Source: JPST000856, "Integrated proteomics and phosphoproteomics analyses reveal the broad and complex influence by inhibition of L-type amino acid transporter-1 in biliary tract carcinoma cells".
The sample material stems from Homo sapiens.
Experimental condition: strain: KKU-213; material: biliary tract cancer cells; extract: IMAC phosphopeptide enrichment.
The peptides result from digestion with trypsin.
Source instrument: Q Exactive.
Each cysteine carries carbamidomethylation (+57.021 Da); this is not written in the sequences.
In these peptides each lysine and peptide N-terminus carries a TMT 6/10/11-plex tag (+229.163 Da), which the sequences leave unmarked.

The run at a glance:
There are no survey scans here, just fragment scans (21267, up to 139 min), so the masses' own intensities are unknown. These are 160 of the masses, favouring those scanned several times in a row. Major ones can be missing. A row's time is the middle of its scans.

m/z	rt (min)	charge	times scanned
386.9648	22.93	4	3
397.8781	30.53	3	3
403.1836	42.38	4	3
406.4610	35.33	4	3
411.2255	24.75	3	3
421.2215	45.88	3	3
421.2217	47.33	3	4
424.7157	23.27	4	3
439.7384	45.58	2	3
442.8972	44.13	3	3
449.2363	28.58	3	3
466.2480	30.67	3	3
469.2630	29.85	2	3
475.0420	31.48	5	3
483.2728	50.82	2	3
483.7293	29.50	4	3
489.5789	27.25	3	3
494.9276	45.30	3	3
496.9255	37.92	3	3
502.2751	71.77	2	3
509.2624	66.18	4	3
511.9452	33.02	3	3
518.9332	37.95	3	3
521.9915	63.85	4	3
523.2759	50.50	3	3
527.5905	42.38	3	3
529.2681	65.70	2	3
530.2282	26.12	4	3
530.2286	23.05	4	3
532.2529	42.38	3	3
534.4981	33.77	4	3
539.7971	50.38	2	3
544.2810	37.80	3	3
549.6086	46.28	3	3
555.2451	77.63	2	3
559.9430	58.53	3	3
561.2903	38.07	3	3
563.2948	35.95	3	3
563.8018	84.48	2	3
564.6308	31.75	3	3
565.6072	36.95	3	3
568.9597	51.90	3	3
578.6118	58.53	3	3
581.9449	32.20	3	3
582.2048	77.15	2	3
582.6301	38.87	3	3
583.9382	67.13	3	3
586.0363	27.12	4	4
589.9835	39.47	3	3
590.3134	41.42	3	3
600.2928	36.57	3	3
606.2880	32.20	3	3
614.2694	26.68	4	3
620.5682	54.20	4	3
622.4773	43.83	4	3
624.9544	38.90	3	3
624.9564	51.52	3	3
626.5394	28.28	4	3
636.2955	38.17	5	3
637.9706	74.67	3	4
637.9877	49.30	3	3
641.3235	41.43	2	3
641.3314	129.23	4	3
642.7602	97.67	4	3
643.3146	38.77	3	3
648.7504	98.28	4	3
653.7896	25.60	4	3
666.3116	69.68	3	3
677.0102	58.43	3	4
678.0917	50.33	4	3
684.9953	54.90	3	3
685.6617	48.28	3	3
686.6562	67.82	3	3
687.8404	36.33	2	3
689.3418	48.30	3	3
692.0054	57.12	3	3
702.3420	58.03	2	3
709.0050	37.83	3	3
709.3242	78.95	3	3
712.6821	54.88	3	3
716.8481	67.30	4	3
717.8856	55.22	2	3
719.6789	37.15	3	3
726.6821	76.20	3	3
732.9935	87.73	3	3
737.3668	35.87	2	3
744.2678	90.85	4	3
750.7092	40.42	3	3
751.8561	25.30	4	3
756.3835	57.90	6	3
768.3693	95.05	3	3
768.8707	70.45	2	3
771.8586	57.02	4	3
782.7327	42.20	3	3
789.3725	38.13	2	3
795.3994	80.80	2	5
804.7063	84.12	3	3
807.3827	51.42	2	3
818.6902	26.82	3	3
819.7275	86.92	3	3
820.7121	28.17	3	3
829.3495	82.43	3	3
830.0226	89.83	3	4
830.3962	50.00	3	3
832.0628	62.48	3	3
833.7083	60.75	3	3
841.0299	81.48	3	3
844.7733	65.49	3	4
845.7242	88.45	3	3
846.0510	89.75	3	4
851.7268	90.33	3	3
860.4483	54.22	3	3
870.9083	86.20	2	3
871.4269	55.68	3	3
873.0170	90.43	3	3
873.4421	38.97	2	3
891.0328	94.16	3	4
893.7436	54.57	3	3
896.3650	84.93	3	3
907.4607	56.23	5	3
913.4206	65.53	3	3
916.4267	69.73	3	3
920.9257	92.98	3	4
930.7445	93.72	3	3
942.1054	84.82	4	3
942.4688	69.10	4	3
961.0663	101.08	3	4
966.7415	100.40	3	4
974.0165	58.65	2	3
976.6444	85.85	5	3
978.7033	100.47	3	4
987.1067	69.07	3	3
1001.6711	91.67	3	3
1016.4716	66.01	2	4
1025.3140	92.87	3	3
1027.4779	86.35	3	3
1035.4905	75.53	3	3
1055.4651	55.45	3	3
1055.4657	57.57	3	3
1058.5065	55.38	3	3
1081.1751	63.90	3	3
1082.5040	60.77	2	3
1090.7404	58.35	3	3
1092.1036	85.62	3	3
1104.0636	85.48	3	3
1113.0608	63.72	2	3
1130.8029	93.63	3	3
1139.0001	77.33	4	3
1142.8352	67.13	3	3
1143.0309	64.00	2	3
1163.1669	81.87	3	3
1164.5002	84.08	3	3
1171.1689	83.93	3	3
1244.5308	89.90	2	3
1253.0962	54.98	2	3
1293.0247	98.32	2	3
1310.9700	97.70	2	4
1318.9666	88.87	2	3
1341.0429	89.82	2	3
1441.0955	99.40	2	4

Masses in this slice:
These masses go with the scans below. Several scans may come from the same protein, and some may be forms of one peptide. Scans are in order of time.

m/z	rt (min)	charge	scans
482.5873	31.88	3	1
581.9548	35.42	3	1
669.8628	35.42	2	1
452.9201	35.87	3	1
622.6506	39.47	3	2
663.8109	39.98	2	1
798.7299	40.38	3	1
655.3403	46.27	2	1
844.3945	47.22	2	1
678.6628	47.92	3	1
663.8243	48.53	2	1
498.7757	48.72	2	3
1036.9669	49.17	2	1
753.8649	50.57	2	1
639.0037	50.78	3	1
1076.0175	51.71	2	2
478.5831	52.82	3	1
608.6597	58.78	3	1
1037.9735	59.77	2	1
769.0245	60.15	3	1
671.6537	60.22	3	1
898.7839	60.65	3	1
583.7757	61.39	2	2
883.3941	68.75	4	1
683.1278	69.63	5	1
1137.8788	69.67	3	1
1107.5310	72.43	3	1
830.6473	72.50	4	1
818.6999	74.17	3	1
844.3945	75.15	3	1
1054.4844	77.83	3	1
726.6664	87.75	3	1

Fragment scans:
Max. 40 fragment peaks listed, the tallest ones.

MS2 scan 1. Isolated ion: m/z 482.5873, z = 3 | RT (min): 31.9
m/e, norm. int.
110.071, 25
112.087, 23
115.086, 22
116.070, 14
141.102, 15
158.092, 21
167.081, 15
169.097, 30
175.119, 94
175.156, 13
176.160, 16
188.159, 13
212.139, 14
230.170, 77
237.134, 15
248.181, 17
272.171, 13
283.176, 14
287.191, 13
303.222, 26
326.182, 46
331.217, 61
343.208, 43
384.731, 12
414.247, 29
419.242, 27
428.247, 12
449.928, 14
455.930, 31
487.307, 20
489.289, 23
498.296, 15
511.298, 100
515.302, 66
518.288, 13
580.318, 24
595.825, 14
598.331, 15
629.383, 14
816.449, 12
Proposed sequence: TPSPRS[Phospho]PAPAR
Match probability: 0.98
Close rivals: n/a
What each peak is: 511.298 = y5 | 175.119 = y1 | 230.170 = whole tag | 515.302 = b3 | 331.217 = b1 | 326.182 = y3-NH3 | 343.208 = y3 | 169.097 = internal PA | 414.247 = y4 | 419.242 = b6-H3PO4++ | 303.222 = a1 | 580.318 = y6-H3PO4 | 112.087 = imm R-NH3 | 158.092 = y1-NH3 | 487.307 = a3 | 141.102 = internal PA-CO | 449.928 = precursor-H3PO4+++ | 384.731 = b5++

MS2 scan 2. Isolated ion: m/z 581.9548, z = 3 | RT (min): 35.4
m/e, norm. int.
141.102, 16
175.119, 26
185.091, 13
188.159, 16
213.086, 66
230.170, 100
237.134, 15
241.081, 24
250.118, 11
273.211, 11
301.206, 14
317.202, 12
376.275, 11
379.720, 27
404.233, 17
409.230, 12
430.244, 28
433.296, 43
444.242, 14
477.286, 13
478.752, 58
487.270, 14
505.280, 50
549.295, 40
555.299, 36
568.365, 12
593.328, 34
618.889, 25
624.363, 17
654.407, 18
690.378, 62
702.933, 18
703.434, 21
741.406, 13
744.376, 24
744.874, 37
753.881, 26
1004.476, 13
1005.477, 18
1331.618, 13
Proposed sequence: SSTPRES[Phospho]PCGK
Match probability: 0.99
Close rivals: n/a
What each peak is: 230.170 = whole tag | 690.378 = y4 | 478.752 = b7-H3PO4++ | 505.280 = b3 | 433.296 = y2 | 549.295 = precursor-H3PO4+++ | 593.328 = y3 | 379.720 = b5++ | 404.233 = b2 | 444.242 = b6++ | 487.270 = b3-H2O | 741.406 = b5-NH3 | 477.286 = a3 | 317.202 = b1 | 376.275 = y1

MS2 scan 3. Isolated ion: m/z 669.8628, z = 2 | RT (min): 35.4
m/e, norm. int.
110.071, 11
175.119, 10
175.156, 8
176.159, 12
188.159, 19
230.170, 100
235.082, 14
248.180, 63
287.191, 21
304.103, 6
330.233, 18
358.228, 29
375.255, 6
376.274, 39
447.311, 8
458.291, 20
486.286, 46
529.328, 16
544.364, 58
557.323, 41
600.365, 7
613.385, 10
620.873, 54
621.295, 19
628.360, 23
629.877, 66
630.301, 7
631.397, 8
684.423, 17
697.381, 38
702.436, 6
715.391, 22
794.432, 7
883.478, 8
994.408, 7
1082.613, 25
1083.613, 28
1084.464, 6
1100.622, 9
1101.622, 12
Proposed sequence: GAQAAS[Phospho]PAK
Match probability: 0.99
Close rivals: n/a
What each peak is: 230.170 = whole tag | 544.364 = y3 | 620.873 = precursor-H3PO4++ | 486.286 = b3 | 557.323 = b4 | 376.274 = y1 | 697.381 = b6-H3PO4 | 358.228 = b2 | 628.360 = b5 | 287.191 = b1 | 458.291 = a3 | 330.233 = a2 | 684.423 = y5-H3PO4 | 529.328 = a4 | 613.385 = y4-H3PO4 | 447.311 = y2 | 600.365 = a5 | 794.432 = b7-H3PO4

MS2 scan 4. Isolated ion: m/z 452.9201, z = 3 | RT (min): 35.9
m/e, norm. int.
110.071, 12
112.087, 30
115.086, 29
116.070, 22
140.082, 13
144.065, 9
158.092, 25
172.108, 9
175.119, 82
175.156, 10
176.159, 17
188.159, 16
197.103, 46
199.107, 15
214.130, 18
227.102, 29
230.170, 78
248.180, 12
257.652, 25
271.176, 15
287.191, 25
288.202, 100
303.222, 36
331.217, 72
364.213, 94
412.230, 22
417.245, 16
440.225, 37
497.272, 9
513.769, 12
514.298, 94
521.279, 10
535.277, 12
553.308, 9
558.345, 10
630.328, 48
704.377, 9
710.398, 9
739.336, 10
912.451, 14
Proposed sequence: TPSDGRPELR
Match probability: 0.99
Close rivals: n/a
What each peak is: 288.202 = y2 | 364.213 = y6++ | 514.298 = y4 | 175.119 = y1 | 230.170 = whole tag | 331.217 = b1 | 630.328 = b4 | 440.225 = internal GRPE | 303.222 = a1 | 112.087 = imm R-NH3 | 227.102 = internal PE | 158.092 = y1-NH3 | 257.652 = y4++ | 214.130 = internal GR | 417.245 = y3 | 199.107 = internal PE-CO | 271.176 = y2-NH3 | 912.451 = y8-NH3 | 513.769 = y9++ | 535.277 = b8++ | 710.398 = y6-NH3 | 497.272 = y4-NH3

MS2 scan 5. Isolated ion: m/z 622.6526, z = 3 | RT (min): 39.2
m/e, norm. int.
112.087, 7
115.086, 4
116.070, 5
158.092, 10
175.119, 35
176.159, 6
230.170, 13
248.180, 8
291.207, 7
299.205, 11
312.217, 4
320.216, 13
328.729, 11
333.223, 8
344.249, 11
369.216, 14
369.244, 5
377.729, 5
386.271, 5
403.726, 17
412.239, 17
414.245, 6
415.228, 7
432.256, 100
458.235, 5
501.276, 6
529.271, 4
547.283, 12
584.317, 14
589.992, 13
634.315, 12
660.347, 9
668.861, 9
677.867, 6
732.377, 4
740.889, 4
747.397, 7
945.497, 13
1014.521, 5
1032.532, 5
Proposed sequence: RPRDSPTLS[Phospho]N[Deamidated]SGIR
Match probability: 0.75
Close rivals: n/a
What each peak is: 432.256 = y4 | 175.119 = y1 | 412.239 = b5-H2O++ | 369.216 = b4-NH3++ | 320.216 = b3++ | 589.992 = precursor-H3PO4+++ | 230.170 = whole tag | 547.283 = y5 | 158.092 = y1-NH3 | 668.861 = b10-H3PO4++ | 415.228 = y4-NH3 | 112.087 = imm R-NH3 | 414.245 = y4-H2O | 386.271 = b1 | 377.729 = b4++ | 1014.521 = y10-H3PO4 | 740.889 = b12-H3PO4++ | 529.271 = y5-H2O

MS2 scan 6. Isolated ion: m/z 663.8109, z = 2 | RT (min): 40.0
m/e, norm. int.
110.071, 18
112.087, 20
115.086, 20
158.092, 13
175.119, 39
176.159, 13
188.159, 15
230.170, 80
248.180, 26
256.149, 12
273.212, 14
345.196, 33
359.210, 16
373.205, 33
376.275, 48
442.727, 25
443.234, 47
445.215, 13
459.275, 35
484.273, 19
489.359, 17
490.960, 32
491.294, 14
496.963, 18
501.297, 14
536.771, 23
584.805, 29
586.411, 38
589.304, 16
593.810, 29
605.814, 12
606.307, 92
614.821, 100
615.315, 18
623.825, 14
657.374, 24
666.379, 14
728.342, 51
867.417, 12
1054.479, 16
Proposed sequence: DRPWSNS[Phospho]R
Match probability: 0.90
Close rivals: DRPWS[Phospho]NSR (0.10)
The fragments leave the site open.
What each peak is (first sequence): 614.821 = precursor-H3PO4++ | 230.170 = whole tag | 728.342 = y6-H3PO4 | 175.119 = y1 | 345.196 = b1 | 442.727 = y7-H3PO4++ | 112.087 = imm R-NH3 | 484.273 = b2-NH3 | 501.297 = b2 | 445.215 = y4-H3PO4 | 158.092 = y1-NH3

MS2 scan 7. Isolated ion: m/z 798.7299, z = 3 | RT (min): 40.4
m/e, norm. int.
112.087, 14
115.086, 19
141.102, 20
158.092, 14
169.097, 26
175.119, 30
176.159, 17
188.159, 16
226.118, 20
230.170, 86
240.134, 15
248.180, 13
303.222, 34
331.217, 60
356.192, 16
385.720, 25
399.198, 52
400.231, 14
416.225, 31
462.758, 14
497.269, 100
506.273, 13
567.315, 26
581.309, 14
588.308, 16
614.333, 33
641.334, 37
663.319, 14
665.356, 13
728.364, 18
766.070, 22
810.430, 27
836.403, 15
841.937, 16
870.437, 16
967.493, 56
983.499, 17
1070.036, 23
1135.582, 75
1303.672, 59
Proposed sequence: TPADRGPS[Phospho]PAPAPAASPQPGSR
Match probability: 0.99
Close rivals: n/a
What each peak is: 497.269 = b8-H3PO4++ | 230.170 = whole tag | 1135.582 = y12 | 331.217 = b1 | 1303.672 = y14 | 967.493 = y10 | 399.198 = y4-NH3 | 641.334 = y6 | 303.222 = a1 | 614.333 = b4 | 416.225 = y4 | 175.119 = y1 | 810.430 = b6-NH3 | 169.097 = internal PA | 385.720 = b5++ | 766.070 = precursor-H3PO4+++ | 141.102 = internal PA-CO | 226.118 = internal PQ | 728.364 = y7 | 983.499 = y21-H3PO4++ | 870.437 = y9 | 841.937 = y18-H3PO4++ | 240.134 = internal APA | 581.309 = b10-H3PO4++ | 112.087 = imm R-NH3 | 158.092 = y1-NH3 | 462.758 = b7++ | 665.356 = b12-H3PO4++

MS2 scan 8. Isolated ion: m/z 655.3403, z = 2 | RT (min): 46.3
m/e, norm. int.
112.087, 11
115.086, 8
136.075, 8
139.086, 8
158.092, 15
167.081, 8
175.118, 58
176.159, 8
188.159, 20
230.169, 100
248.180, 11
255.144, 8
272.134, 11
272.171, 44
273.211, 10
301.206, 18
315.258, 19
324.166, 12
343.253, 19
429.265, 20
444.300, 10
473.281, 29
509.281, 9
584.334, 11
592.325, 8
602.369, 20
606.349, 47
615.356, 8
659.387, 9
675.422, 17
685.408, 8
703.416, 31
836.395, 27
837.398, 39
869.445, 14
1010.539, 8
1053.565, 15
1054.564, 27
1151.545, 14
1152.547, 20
Proposed sequence: LTTGTPAS[Phospho]PR
Match probability: 0.95
Close rivals: n/a
What each peak is: 230.169 = whole tag | 175.118 = y1 | 606.349 = precursor-H3PO4++ | 272.171 = y2 | 703.416 = b5 | 602.369 = b4 | 315.258 = a1 | 343.253 = b1 | 675.422 = a5 | 158.092 = y1-NH3 | 869.445 = y9-H3PO4 | 112.087 = imm R-NH3 | 444.300 = b2 | 509.281 = y5-H3PO4 | 255.144 = y2-NH3 | 685.408 = b5-H2O

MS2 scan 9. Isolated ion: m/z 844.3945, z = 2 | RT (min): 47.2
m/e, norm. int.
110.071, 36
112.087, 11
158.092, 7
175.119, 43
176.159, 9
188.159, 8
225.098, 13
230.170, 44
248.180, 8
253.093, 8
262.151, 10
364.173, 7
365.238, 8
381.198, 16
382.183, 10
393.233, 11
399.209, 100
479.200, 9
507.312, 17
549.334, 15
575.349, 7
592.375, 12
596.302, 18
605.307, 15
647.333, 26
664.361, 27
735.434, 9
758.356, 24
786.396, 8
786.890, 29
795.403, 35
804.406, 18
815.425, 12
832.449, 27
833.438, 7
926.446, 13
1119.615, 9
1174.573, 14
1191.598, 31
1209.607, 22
Proposed sequence: YRDVS[Phospho]PFDHSR
Match probability: 0.99
Close rivals: n/a
What each peak is: 399.209 = y3 | 230.170 = whole tag | 175.119 = y1 | 110.071 = imm H | 795.403 = precursor-H3PO4++ | 1191.598 = b8-H3PO4 | 832.449 = b5-H3PO4 | 664.361 = b3 | 647.333 = b3-NH3 | 758.356 = y6 | 596.302 = b8-H3PO4++ | 381.198 = y3-H2O | 549.334 = b2 | 926.446 = y8-H3PO4 | 225.098 = internal HS | 393.233 = b1 | 112.087 = imm R-NH3 | 262.151 = y2 | 382.183 = y3-NH3 | 253.093 = internal DH | 365.238 = a1 | 158.092 = y1-NH3

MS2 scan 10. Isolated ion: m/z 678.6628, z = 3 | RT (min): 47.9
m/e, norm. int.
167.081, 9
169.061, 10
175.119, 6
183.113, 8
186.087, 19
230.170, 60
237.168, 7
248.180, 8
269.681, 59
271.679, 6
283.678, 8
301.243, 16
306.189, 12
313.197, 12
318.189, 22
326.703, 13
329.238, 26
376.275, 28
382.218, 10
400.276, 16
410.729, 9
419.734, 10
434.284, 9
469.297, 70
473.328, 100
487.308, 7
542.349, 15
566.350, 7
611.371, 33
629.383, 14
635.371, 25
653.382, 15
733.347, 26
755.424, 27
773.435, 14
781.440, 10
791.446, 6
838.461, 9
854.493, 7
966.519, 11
Proposed sequence: VAS[Phospho]PSQGQVGSSS[Phospho]PK
Match probability: 0.95
Close rivals: n/a
What each peak is: 473.328 = y2 | 469.297 = b3-H3PO4 | 230.170 = whole tag | 376.275 = y1 | 329.238 = b1 | 733.347 = b5-H2O | 186.087 = internal QG | 301.243 = a1 | 400.276 = b2 | 542.349 = y3-H3PO4 | 653.382 = b5-H3PO4 | 773.435 = y6-H3PO4 | 629.383 = y4-H3PO4 | 966.519 = b8-H3PO4 | 781.440 = b6-H3PO4 | 838.461 = b7-H3PO4 | 237.168 = y2++ | 566.350 = b4-H3PO4 | 271.679 = y3-H3PO4++

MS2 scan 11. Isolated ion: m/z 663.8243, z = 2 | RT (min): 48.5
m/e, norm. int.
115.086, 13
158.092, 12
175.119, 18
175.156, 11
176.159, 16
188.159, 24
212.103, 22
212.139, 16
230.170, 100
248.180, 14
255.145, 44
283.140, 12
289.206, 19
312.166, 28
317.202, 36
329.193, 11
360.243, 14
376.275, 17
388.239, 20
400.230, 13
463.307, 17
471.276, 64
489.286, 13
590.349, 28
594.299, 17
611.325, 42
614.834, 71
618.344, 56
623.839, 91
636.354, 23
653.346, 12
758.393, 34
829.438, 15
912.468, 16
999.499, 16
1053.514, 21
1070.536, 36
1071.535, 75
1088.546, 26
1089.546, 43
Proposed sequence: SAT[Phospho]FPNAGPR
Match probability: 0.99
Close rivals: n/a
What each peak is: 230.170 = whole tag | 614.834 = precursor-H3PO4++ | 471.276 = b3-H3PO4 | 618.344 = b4-H3PO4 | 255.145 = y2-NH3 | 611.325 = y6 | 317.202 = b1 | 758.393 = y7 | 312.166 = y3-NH3 | 212.103 = internal PN | 388.239 = b2 | 289.206 = a1 | 175.119 = y1 | 594.299 = y6-NH3 | 912.468 = y9-H3PO4 | 829.438 = b6-H3PO4 | 360.243 = a2 | 400.230 = y4 | 158.092 = y1-NH3 | 283.140 = internal PNA | 329.193 = y3

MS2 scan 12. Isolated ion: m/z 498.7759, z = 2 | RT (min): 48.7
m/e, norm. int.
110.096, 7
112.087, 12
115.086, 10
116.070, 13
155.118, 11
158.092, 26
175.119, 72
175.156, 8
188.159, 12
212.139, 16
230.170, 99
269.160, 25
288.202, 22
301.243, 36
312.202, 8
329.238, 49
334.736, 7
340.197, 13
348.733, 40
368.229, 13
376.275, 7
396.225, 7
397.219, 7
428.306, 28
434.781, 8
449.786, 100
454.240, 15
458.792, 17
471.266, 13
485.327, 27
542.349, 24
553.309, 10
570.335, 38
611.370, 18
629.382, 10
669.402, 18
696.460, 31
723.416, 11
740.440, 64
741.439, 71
Proposed sequence: VVGGS[Phospho]LR
Match probability: 0.99
Close rivals: n/a
What each peak is: 449.786 = precursor-H3PO4++ | 230.170 = whole tag | 175.119 = y1 | 329.238 = b1 | 570.335 = y6-H3PO4 | 301.243 = a1 | 428.306 = b2 | 485.327 = b3 | 158.092 = y1-NH3 | 542.349 = b4 | 288.202 = y2 | 611.370 = b5-H3PO4 | 471.266 = y5-H3PO4 | 112.087 = imm R-NH3

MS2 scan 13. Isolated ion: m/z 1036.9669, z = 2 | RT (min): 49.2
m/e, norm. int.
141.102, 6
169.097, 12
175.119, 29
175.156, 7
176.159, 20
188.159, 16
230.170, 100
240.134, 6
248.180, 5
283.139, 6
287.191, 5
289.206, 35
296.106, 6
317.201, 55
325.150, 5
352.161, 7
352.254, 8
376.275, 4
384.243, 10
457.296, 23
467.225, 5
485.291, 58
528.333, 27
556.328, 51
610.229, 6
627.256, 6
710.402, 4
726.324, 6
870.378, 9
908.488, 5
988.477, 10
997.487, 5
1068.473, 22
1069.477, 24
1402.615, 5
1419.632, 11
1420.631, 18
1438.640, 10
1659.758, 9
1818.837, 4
Proposed sequence: SPAAPGQS[Phospho]PTGSVCYER
Match probability: 0.99
Close rivals: n/a
What each peak is: 230.170 = whole tag | 485.291 = b3 | 317.201 = b1 | 556.328 = b4 | 289.206 = a1 | 175.119 = y1 | 528.333 = a4 | 1069.477 = y9 13C | 457.296 = a3 | 1068.473 = y9 | 1420.631 = y13-H3PO4 13C | 169.097 = internal PA | 1419.632 = y13-H3PO4 | 870.378 = y7 | 240.134 = internal PAA | 627.256 = y4 | 283.139 = internal PGQ | 726.324 = y5 | 141.102 = internal PA-CO | 610.229 = y4-NH3 | 467.225 = y3 | 710.402 = b6

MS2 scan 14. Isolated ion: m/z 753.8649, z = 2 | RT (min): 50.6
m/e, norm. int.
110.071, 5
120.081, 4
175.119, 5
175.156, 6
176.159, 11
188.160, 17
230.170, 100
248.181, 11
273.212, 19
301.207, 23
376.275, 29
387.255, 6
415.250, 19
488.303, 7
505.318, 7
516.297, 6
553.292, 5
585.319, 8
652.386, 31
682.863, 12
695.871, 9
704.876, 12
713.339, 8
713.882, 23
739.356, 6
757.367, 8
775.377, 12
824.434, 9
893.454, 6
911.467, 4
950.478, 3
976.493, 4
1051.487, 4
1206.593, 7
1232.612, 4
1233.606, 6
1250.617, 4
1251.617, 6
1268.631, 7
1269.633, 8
Proposed sequence: ANTS[Phospho]GDFEK
Match probability: 0.98
Close rivals: n/a
What each peak is: 230.170 = whole tag | 652.386 = y3 | 376.275 = y1 | 301.207 = b1 | 415.250 = b2 | 273.212 = a1 | 704.876 = precursor-H3PO4++ | 824.434 = y5 | 585.319 = b4-H3PO4 | 757.367 = b6-H3PO4 | 488.303 = a3 | 505.318 = y2 | 893.454 = y6-H3PO4 | 516.297 = b3 | 387.255 = a2 | 120.081 = imm F

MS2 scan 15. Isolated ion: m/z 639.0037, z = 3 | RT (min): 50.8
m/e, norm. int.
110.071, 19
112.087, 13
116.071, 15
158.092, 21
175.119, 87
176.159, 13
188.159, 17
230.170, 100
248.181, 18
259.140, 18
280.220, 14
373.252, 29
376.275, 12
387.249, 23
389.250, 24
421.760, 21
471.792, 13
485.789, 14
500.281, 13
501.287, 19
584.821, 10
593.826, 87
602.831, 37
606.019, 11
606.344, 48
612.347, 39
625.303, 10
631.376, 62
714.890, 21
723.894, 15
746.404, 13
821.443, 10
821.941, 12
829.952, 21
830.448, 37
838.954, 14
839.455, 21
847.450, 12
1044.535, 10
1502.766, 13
Proposed sequence: KGES[Phospho]QTDIEITR
Match probability: 0.99
Close rivals: n/a
What each peak is: 230.170 = whole tag | 175.119 = y1 | 593.826 = b7-H3PO4++ | 631.376 = y5 | 606.344 = precursor-H3PO4+++ | 389.250 = y3 | 387.249 = b3++ | 714.890 = b9-H3PO4++ | 158.092 = y1-NH3 | 421.760 = b4-H3PO4++ | 259.140 = y2-NH3 | 485.789 = b5-H3PO4++ | 500.281 = y4-H2O | 112.087 = imm R-NH3 | 746.404 = y6 | 847.450 = y7 | 1044.535 = y9-H3PO4

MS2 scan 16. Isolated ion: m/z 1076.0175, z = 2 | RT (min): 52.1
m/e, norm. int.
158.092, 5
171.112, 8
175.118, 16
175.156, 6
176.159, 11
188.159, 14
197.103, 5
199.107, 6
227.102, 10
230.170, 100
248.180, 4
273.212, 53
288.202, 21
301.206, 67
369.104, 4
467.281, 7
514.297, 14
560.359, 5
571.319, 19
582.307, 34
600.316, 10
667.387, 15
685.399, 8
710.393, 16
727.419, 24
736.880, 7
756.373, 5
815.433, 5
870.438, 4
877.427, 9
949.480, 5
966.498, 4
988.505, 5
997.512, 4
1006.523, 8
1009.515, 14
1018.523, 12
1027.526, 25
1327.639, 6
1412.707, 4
Against scan 4, this peptide measures about 794.28 Da heavier. Recurring here: that scan's y1, y2 and y4.
Proposed sequence: APSDSSLGT[Phospho]PSDGRPELR
Match probability: 0.65
Close rivals: APSDS[Phospho]SLGTPSDGRPELR (0.10); APSDSS[Phospho]LGTPSDGRPELR (0.05)
The fragments leave the site open.
What each peak is (first sequence): 230.170 = whole tag | 301.206 = b1 | 273.212 = a1 | 582.307 = b4-H2O | 1027.526 = b9-H3PO4 | 727.419 = y6 | 288.202 = y2 | 175.118 = y1 | 710.393 = y6-NH3 | 514.297 = y4 | 227.102 = internal PE | 600.316 = b4 | 171.112 = internal LG | 467.281 = b3-H2O | 199.107 = internal PE-CO | 756.373 = b6-H2O | 158.092 = y1-NH3

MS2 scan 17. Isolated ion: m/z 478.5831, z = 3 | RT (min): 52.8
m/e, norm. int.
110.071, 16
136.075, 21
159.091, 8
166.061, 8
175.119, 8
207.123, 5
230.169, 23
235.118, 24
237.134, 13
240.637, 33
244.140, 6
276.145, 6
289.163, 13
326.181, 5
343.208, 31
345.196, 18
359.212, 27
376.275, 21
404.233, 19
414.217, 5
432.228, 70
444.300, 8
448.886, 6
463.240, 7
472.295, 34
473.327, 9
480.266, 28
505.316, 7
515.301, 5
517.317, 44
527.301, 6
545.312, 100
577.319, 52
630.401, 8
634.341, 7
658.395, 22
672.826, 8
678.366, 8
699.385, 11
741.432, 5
Proposed sequence: DSLITPHVS[Phospho]R
Match probability: 0.99
Close rivals: n/a
What each peak is: 545.312 = b3 | 432.228 = b2 | 577.319 = y5-H3PO4 | 517.317 = a3 | 240.637 = y4-H3PO4++ | 343.208 = y3-H3PO4 | 480.266 = y4-H3PO4 | 235.118 = internal PH | 230.169 = whole tag | 658.395 = b4 | 404.233 = a2 | 345.196 = b1 | 110.071 = imm H | 289.163 = y5-H3PO4++ | 237.134 = internal HV | 175.119 = y1 | 678.366 = y6-H3PO4 | 630.401 = a4 | 527.301 = b3-H2O | 244.140 = y2-H3PO4 | 207.123 = internal PH-CO | 414.217 = b2-H2O | 741.432 = b5-H2O

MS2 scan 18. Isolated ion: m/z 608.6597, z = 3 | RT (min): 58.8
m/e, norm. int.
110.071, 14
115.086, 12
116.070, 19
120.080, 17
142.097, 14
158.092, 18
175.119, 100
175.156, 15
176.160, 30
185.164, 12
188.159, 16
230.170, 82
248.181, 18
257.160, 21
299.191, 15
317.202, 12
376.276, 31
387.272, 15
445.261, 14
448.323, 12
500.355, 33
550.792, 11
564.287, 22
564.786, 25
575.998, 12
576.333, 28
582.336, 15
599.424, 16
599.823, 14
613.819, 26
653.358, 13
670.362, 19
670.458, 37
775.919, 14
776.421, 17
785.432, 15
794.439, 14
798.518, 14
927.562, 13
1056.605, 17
Proposed sequence: SQS[Phospho]REEQAVLLVR
Match probability: 0.98
Close rivals: n/a
What each peak is: 175.119 = y1 | 230.170 = whole tag | 670.458 = y6 | 500.355 = y4 | 613.819 = b9-H3PO4++ | 564.786 = b8-H3PO4++ 13C | 564.287 = b8-H3PO4++ | 257.160 = y2-NH3 | 670.362 = b10-H3PO4++ | 158.092 = y1-NH3 | 1056.605 = y9 | 599.424 = y5 | 387.272 = y3 | 445.261 = b2 | 798.518 = y7 | 927.562 = y8 | 575.998 = precursor-H3PO4+++ | 317.202 = b1

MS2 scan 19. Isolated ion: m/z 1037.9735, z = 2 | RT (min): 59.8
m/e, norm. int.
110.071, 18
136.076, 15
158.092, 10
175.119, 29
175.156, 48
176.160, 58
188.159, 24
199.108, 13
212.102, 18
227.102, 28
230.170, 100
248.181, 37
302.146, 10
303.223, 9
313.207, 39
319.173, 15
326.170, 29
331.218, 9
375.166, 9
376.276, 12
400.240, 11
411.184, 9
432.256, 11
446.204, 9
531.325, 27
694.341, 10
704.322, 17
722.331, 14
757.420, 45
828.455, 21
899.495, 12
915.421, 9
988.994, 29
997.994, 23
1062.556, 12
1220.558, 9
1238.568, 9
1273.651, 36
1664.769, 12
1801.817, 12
Proposed sequence: T[Phospho]SCGSPNYAAPEVISGR
Match probability: 0.95
Close rivals: n/a
What each peak is: 230.170 = whole tag | 757.420 = y7 | 1273.651 = y12 | 175.119 = y1 | 988.994 = precursor-H3PO4++ | 326.170 = internal PEV | 531.325 = y5 | 828.455 = y8 | 704.322 = b5-H3PO4 | 319.173 = y3 | 136.076 = imm Y | 1062.556 = y10 | 899.495 = y9 | 1664.769 = y16 | 400.240 = b2-H3PO4 | 432.256 = y4 | 158.092 = y1-NH3 | 302.146 = y3-NH3 | 915.421 = b7-H3PO4 | 375.166 = internal PNY | 1220.558 = b10-H3PO4 | 411.184 = b1 | 446.204 = internal PNYA

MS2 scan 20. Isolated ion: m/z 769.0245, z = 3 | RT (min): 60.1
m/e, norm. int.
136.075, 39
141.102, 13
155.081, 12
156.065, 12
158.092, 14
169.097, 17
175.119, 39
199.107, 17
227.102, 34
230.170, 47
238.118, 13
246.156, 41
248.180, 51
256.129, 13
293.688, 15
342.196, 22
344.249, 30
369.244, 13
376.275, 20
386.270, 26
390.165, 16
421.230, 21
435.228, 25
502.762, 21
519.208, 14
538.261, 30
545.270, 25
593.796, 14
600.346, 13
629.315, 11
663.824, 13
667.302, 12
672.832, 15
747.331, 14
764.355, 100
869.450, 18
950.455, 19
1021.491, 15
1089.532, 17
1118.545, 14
Proposed sequence: RPMS[Phospho]GEYGPASVPEYEAR
Match probability: 0.99
Close rivals: n/a
What each peak is: 764.355 = y6 | 230.170 = whole tag | 246.156 = y2 | 136.075 = imm Y | 175.119 = y1 | 227.102 = internal PE | 538.261 = y4 | 386.270 = b1 | 435.228 = b6-H3PO4++ | 545.270 = b8-H3PO4++ | 342.196 = b4-H3PO4++ | 950.455 = y8 | 869.450 = b6-H3PO4 | 169.097 = internal PA | 199.107 = internal PE-CO | 1089.532 = b8-H3PO4 | 390.165 = internal PEY | 1021.491 = y9 | 672.832 = b11-H3PO4++ | 593.796 = b9-H3PO4++ | 1118.545 = y10 | 519.208 = internal PEYE | 747.331 = y6-NH3 | 158.092 = y1-NH3 | 256.129 = internal PAS | 141.102 = internal PA-CO | 238.118 = internal PAS-H2O | 667.302 = y5 | 155.081 = internal GP | 629.315 = b10-H3PO4++

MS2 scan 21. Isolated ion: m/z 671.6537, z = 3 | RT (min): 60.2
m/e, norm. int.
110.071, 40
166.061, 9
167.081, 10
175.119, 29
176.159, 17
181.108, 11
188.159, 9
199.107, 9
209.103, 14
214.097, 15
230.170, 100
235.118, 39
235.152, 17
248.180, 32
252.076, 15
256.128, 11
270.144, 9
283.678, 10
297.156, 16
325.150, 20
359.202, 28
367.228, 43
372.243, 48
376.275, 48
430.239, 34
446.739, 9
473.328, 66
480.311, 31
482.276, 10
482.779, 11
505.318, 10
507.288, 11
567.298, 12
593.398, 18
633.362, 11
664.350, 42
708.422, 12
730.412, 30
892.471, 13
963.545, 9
Proposed sequence: HLLDDS[Phospho]VMEPHAPSR
Match probability: 0.99
Close rivals: n/a
What each peak is: 230.170 = whole tag | 367.228 = b1 | 664.350 = y6 | 110.071 = imm H | 430.239 = y4 | 480.311 = b2 | 175.119 = y1 | 359.202 = y3 | 593.398 = b3 | 892.471 = b6-H3PO4 | 708.422 = b4 | 567.298 = y5 | 256.128 = internal APS | 446.739 = b6-H3PO4++

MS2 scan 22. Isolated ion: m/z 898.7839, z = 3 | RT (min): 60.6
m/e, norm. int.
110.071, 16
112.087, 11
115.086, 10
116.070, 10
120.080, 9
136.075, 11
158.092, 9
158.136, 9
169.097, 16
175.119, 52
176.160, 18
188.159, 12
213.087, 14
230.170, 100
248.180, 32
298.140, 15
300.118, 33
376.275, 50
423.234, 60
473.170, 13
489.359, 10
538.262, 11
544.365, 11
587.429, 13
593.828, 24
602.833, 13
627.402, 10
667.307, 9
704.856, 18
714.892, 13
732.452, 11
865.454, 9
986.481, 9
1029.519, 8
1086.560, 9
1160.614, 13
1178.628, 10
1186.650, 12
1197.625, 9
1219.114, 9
Proposed sequence: KGES[Phospho]QTDIEITREEDFTR isolated at M+2
Match probability: 0.60
Close rivals: KGESQT[Phospho]DIEITREEDFTR isolated at M+2 (0.25)
The fragments leave the site open.
What each peak is (first sequence): 230.170 = whole tag | 423.234 = y3 | 175.119 = y1 | 593.828 = b7-H3PO4++ | 704.856 = y11++ | 714.892 = b9-H3PO4++ | 587.429 = b1 | 1186.650 = b7-H3PO4 | 538.262 = y4 | 112.087 = imm R-NH3 | 1086.560 = b15-H3PO4++ | 158.092 = y1-NH3 | 667.307 = y5 | 865.454 = precursor-H3PO4+++ | 120.080 = imm F

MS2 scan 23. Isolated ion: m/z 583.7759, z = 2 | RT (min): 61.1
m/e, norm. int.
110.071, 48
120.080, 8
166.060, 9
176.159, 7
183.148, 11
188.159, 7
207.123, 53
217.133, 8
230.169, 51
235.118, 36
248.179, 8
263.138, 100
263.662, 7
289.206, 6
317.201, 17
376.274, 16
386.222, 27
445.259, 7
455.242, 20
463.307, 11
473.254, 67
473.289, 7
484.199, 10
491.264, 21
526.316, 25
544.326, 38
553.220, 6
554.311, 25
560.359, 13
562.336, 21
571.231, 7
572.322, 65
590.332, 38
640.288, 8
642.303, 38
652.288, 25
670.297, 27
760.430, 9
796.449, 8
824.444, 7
Proposed sequence: SS[Phospho]SVPHPF
Match probability: 0.95
Close rivals: n/a
What each peak is: 263.138 = y2 | 473.254 = b3-H3PO4 | 572.322 = b4-H3PO4 | 207.123 = internal PH-CO | 230.169 = whole tag | 110.071 = imm H | 642.303 = a4 | 235.118 = internal PH | 386.222 = b2-H3PO4 | 670.297 = b4 | 652.288 = b4-H2O | 317.201 = b1 | 484.199 = b2 | 120.080 = imm F | 571.231 = b3 | 553.220 = b3-H2O | 289.206 = a1

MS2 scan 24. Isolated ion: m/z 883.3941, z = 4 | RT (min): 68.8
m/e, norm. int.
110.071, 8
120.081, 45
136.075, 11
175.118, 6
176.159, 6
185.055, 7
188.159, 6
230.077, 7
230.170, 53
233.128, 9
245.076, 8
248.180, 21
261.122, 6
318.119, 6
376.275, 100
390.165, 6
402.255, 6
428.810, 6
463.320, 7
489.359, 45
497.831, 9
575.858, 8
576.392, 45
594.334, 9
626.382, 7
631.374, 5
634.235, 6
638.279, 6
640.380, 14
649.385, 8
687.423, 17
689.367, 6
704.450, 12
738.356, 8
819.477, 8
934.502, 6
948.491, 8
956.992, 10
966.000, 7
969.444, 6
Proposed sequence: RKLS[Phospho]SS[Phospho]S[Phospho]EPYEEDEFNDDQSIK
Match probability: 0.30
Close rivals: RKLS[Phospho]S[Phospho]S[Phospho]SEPYEEDEFNDDQSIK (0.25); RKLS[Phospho]S[Phospho]SS[Phospho]EPYEEDEFNDDQSIK (0.25)
The fragments leave the site open.
What each peak is (first sequence): 376.275 = y1 | 230.170 = whole tag | 576.392 = y3 | 120.081 = imm F | 489.359 = y2 | 687.423 = y4-NH3 | 704.450 = y4 | 136.075 = imm Y | 233.128 = internal PY-CO | 819.477 = y5 | 245.076 = internal ED | 738.356 = b8-H3PO4++ | 230.077 = internal ND | 463.320 = b4-H3PO4++ | 934.502 = y6 | 261.122 = internal PY | 634.235 = internal PYEED | 390.165 = internal EPY | 428.810 = b3++

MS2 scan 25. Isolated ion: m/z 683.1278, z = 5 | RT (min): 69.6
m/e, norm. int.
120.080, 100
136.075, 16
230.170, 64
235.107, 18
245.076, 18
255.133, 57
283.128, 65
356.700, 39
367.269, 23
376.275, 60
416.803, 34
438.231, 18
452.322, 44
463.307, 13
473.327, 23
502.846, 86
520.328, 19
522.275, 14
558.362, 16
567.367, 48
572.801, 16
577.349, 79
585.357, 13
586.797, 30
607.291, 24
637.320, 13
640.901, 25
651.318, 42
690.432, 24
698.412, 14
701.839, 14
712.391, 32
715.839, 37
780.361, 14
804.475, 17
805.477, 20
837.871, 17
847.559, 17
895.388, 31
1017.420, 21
Proposed sequence: NRPDYVS[Phospho]EEEEDDEDFETAVKK
Match probability: 0.99
Close rivals: n/a
What each peak is: 120.080 = imm F | 502.846 = y5++ | 230.170 = whole tag | 376.275 = y1 | 567.367 = y6++ | 452.322 = y4++ | 651.318 = b9-H3PO4++ | 356.700 = b4++ | 715.839 = b10-H3PO4++ | 416.803 = y3++ | 712.391 = b4 | 895.388 = b13-H3PO4++ | 586.797 = b8-H3PO4++ | 640.901 = y7++ | 367.269 = y2++ | 1017.420 = b15-H3PO4++ | 245.076 = internal ED | 438.231 = b5++ | 837.871 = b12-H3PO4++ | 136.075 = imm Y | 558.362 = y6-H2O++ | 780.361 = b11-H3PO4++ | 698.412 = y8++ | 522.275 = b7-H3PO4++

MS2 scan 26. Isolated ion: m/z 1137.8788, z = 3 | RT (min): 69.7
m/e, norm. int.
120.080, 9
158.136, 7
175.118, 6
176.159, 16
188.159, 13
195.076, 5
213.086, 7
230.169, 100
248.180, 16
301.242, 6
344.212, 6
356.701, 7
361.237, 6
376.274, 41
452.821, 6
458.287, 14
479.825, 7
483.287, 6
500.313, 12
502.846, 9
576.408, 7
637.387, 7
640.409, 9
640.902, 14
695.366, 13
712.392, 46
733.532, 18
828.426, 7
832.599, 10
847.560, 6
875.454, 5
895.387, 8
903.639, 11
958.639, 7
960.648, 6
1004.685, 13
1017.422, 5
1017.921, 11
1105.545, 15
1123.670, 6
Same neutral mass as scan 25, at another charge and at about the same time. Shared peaks include that scan's b4, b4++, y1, y5++ and y7++.
Proposed sequence: NRPDYVS[Phospho]EEEEDDEDFETAVKK
Match probability: 0.99
Close rivals: n/a
What each peak is: 230.169 = whole tag | 712.392 = b4 | 376.274 = y1 | 733.532 = y2 | 640.902 = y7++ | 1004.685 = y5 | 695.366 = b4-NH3 | 500.313 = b2 | 1017.921 = b15-H3PO4++ 13C | 903.639 = y4 | 832.599 = y3 | 120.080 = imm F | 502.846 = y5++ | 895.387 = b13-H3PO4++ | 356.701 = b4++ | 213.086 = internal PD | 344.212 = b1 | 483.287 = b2-NH3 | 1017.422 = b15-H3PO4++ | 875.454 = b5

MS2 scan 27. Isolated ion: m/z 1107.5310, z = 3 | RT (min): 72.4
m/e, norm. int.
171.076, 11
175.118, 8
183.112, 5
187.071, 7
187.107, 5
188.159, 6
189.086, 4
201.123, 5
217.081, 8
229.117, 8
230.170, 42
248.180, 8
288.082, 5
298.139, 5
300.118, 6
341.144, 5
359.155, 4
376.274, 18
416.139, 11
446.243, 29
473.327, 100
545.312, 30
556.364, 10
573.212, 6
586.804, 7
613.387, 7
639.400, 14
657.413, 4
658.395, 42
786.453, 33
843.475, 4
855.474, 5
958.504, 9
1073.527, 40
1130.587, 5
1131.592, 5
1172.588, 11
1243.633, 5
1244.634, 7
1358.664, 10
Proposed sequence: TDVIQGDDVADATSEVEVSSTSETT[Phospho]PK isolated at M+1
Match probability: 0.90
Close rivals: n/a
What each peak is: 473.327 = y2 | 658.395 = b4 | 230.170 = whole tag | 1073.527 = b8 | 786.453 = b5 | 545.312 = b3 | 446.243 = b2 | 376.274 = y1 | 171.076 = internal TS-H2O | 1172.588 = b9 | 416.139 = internal QGDD | 556.364 = y3-H3PO4 | 1358.664 = b11 | 958.504 = b7 | 229.117 = internal EV | 217.081 = internal SE | 187.071 = internal AD | 1244.634 = b10 13C | 201.123 = internal EV-CO | 187.107 = internal VS | 288.082 = internal GDD | 1243.633 = b10 | 657.413 = y4-H3PO4 | 189.086 = internal TS | 843.475 = b6 | 359.155 = internal ADAT

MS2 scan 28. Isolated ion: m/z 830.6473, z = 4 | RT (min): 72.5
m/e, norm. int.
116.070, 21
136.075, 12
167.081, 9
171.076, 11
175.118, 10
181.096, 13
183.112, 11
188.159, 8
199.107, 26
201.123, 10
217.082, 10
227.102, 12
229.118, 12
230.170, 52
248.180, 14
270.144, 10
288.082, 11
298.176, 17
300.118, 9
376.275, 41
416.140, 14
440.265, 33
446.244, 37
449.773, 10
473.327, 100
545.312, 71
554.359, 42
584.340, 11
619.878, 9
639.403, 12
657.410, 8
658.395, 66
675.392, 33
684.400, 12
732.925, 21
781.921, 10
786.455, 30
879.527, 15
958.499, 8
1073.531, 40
Proposed sequence: TDVIQGDDVADATSEVEVSSTSETT[Phospho]PK
Match probability: 0.50
Close rivals: TDVIQGDDVADATSEVEVSSTSET[Phospho]TPK (0.20)
The fragments leave the site open.
What each peak is (first sequence): 473.327 = y2 | 545.312 = b3 | 658.395 = b4 | 230.170 = whole tag | 376.275 = y1 | 1073.531 = b8 | 446.244 = b2 | 786.455 = b5 | 416.140 = internal QGDD | 229.118 = internal EV | 288.082 = internal GDD | 201.123 = internal EV-CO | 217.082 = internal SE | 657.410 = y4-H3PO4 | 958.499 = b7

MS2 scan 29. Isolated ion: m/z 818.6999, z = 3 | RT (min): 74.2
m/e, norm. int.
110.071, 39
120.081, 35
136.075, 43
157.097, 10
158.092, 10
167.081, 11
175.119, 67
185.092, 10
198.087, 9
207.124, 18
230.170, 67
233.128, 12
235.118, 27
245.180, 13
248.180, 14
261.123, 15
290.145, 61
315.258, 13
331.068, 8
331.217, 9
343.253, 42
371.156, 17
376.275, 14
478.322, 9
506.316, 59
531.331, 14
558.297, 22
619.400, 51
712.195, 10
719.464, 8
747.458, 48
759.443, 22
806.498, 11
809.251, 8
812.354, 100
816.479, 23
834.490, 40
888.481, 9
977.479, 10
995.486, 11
Proposed sequence: LYLQSPHSY[Phospho]EDPYFDDR
Match probability: 0.70
Close rivals: LYLQSPHS[Phospho]YEDPYFDDR (0.30)
The fragments leave the site open.
What each peak is (first sequence): 812.354 = y6 | 175.119 = y1 | 230.170 = whole tag | 290.145 = y2 | 506.316 = b2 | 619.400 = b3 | 747.458 = b4 | 136.075 = imm Y | 343.253 = b1 | 834.490 = b5 | 110.071 = imm H | 120.081 = imm F | 235.118 = internal PH | 816.479 = b5-H2O | 207.124 = internal PH-CO | 261.123 = internal PY | 315.258 = a1 | 233.128 = internal PY-CO | 167.081 = internal SP-H2O | 806.498 = a5 | 185.092 = internal SP | 158.092 = y1-NH3 | 157.097 = internal SP-CO | 478.322 = a2 | 331.068 = internal SY[Phospho] | 809.251 = internal PHSY[Phospho]ED | 719.464 = a4

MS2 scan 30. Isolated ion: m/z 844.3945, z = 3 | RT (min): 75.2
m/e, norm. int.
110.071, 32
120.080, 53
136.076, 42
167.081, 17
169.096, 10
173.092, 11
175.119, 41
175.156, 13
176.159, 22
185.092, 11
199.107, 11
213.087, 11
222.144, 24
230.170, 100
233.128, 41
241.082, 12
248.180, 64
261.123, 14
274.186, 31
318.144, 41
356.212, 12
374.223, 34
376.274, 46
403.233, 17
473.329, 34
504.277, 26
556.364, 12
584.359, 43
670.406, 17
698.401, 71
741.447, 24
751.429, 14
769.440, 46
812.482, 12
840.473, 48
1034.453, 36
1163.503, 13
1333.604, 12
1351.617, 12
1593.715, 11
Proposed sequence: GSPLNAAPYGIESMS[Phospho]QDTEVR
Match probability: 0.75
Close rivals: GSPLNAAPYGIES[Phospho]MSQDTEVR (0.20)
The fragments leave the site open.
What each peak is (first sequence): 230.170 = whole tag | 698.401 = b5 | 840.473 = b7 | 769.440 = b6 | 584.359 = b4 | 136.076 = imm Y | 233.128 = internal PY-CO | 175.119 = y1 | 318.144 = internal PYG | 1034.453 = y9-H3PO4 | 374.223 = b2 | 274.186 = y2 | 504.277 = y4 | 741.447 = a6 | 167.081 = internal SP-H2O | 670.406 = a5 | 403.233 = y3 | 751.429 = b6-H2O | 261.123 = internal PY | 1163.503 = y10-H3PO4 | 556.364 = a4 | 1333.604 = y12-H3PO4 | 812.482 = a7 | 356.212 = b2-H2O | 185.092 = internal SP | 1593.715 = y14-H3PO4 | 169.096 = internal AP

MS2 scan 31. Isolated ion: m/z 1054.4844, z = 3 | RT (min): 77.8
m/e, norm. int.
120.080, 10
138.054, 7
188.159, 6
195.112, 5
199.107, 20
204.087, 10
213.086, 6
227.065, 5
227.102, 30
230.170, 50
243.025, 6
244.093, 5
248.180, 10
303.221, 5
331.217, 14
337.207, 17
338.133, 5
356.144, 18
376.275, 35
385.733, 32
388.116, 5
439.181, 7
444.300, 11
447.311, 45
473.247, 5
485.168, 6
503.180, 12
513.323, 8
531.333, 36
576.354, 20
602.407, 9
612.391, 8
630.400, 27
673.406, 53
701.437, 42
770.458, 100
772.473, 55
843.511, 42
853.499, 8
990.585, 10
Proposed sequence: unknown

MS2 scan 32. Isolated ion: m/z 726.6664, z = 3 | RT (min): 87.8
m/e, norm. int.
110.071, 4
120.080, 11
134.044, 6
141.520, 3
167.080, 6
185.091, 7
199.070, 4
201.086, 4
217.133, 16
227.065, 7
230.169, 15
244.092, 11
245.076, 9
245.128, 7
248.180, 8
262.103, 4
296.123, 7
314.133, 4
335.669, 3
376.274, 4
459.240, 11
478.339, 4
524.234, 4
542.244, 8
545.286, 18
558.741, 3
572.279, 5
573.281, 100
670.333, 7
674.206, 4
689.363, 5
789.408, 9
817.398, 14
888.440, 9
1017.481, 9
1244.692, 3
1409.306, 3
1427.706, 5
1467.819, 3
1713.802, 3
Proposed sequence: DGGNPFAEPSELDNPFQD
Match probability: 0.90
Close rivals: n/a
What each peak is: 573.281 = b4 | 545.286 = a4 | 217.133 = internal PF-CO | 230.169 = whole tag | 817.398 = b6 | 244.092 = y2-H2O | 459.240 = b3 | 120.080 = imm F | 1017.481 = b8 | 888.440 = b7 | 789.408 = a6 | 245.076 = y2-NH3 | 542.244 = internal PSELD | 296.123 = internal EPS-H2O | 245.128 = internal PF | 670.333 = b5 | 185.091 = internal PS | 134.044 = y1 | 167.080 = internal PS-H2O | 262.103 = y2 | 314.133 = internal EPS | 201.086 = internal AE

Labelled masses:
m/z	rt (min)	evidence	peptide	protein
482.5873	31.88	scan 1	TPSPRS[Phospho]PAPAR	ZFPM1
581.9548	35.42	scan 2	SSTPRES[Phospho]PCGK	RANBP2 (or a close relative)
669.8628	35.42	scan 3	GAQAAS[Phospho]PAK	PTPN1
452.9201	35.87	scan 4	TPSDGRPELR	TRIP10
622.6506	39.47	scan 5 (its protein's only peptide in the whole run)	RPRDSPTLS[Phospho]N[Deamidated]SGIR (uncertain)	ATP13A1, if the peptide is right (rests on one peptide)
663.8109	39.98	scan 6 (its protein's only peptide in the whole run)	DRPWSNS[Phospho]R (site uncertain)	CDC42SE1 (rests on one peptide)
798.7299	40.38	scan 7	TPADRGPS[Phospho]PAPAPAASPQPGSR	ZFPM1
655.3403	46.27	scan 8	LTTGTPAS[Phospho]PR	GAS2L1
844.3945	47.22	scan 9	YRDVS[Phospho]PFDHSR	PTPN1
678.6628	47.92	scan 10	VAS[Phospho]PSQGQVGSSS[Phospho]PK	PKP4
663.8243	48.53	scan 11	SAT[Phospho]FPNAGPR	RALGPS2
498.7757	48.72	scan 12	VVGGS[Phospho]LR	PTPN1
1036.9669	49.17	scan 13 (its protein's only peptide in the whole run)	SPAAPGQS[Phospho]PTGSVCYER	CSDE1 (rests on one peptide)
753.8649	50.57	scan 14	ANTS[Phospho]GDFEK	RANBP2 (or a close relative)
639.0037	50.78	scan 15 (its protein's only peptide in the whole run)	KGES[Phospho]QTDIEITR	CCT3 (rests on one peptide)
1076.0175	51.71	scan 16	APSDSSLGT[Phospho]PSDGRPELR (site uncertain)	TRIP10
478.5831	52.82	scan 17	DSLITPHVS[Phospho]R	RANBP2 (or a close relative)
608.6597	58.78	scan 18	SQS[Phospho]REEQAVLLVR	GAS2L1
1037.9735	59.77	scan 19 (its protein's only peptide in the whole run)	T[Phospho]SCGSPNYAAPEVISGR	PRKAA1 (or a close relative) (rests on one peptide)
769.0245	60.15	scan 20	RPMS[Phospho]GEYGPASVPEYEAR	FAM169A
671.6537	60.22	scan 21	HLLDDS[Phospho]VMEPHAPSR	RALGPS2
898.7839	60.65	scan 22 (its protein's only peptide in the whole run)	KGES[Phospho]QTDIEITREEDFTR isolated at M+2 (site uncertain)	CCT3 (rests on one peptide)
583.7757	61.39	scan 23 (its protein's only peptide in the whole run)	SS[Phospho]SVPHPF	ARHGEF16 (rests on one peptide)
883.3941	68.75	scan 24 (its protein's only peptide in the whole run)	RKLS[Phospho]SS[Phospho]S[Phospho]EPYEEDEFNDDQSIK (only a guess)	SMARCAD1, if the peptide is right (rests on one peptide)
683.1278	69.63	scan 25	NRPDYVS[Phospho]EEEEDDEDFETAVKK	RANBP2
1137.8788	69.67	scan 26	NRPDYVS[Phospho]EEEEDDEDFETAVKK	RANBP2
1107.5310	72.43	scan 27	TDVIQGDDVADATSEVEVSSTSETT[Phospho]PK isolated at M+1	RANBP2
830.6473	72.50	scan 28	TDVIQGDDVADATSEVEVSSTSETT[Phospho]PK (uncertain)	RANBP2, if the peptide is right
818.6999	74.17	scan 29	LYLQSPHSY[Phospho]EDPYFDDR (site uncertain)	PKP4
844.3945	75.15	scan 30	GSPLNAAPYGIESMS[Phospho]QDTEVR (site uncertain)	PTPN1
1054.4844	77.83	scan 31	not assigned	-
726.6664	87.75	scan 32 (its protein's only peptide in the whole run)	DGGNPFAEPSELDNPFQD	SCAMP3 (rests on one peptide)

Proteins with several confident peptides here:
- Scans 1 and 7: 2 peptides of Zinc finger protein ZFPM1 (ZFPM1, Q8IX07). These scans cover residues 489-499 and 894-915 of its 1006 residues.
- Scans 2, 14, 17, 25, 26 and 27: 5 peptides of E3 SUMO-protein ligase RanBP2 (RANBP2, P49792). These scans cover residues 1990-1998, 2446-2466, 2480-2506 and 2662-2683 of its 3224 residues. 3 of the peptides could also come from a close relative. Scan 28 may belong here too.
- Scans 3, 9, 12 and 30: 4 peptides of Tyrosine-protein phosphatase non-receptor type 1 (PTPN1, P18031). These scans cover residues 46-56, 351-371 and 374-389 of its 435 residues.
- Scans 4 and 16: 2 peptides of Cdc42-interacting protein 4 (TRIP10, Q15642). These scans cover residues 294-311 of its 601 residues.
- Scans 8 and 18: 2 peptides of GAS2-like protein 1 (GAS2L1, Q99501). These scans cover residues 387-396 and 436-448 of its 681 residues.
- Scans 10 and 29: 2 peptides of Plakophilin-4 (PKP4, Q99569). These scans cover residues 325-339 and 1131-1147 of its 1192 residues.
- Scans 11 and 21: 2 peptides of Ras-specific guanine nucleotide-releasing factor RalGPS2 (RALGPS2, Q86X27). These scans cover residues 359-383 of its 583 residues.
- Scans 15 and 22: 2 peptides of T-complex protein 1 subunit gamma (CCT3, P49368). These scans cover residues 249-266 of its 545 residues.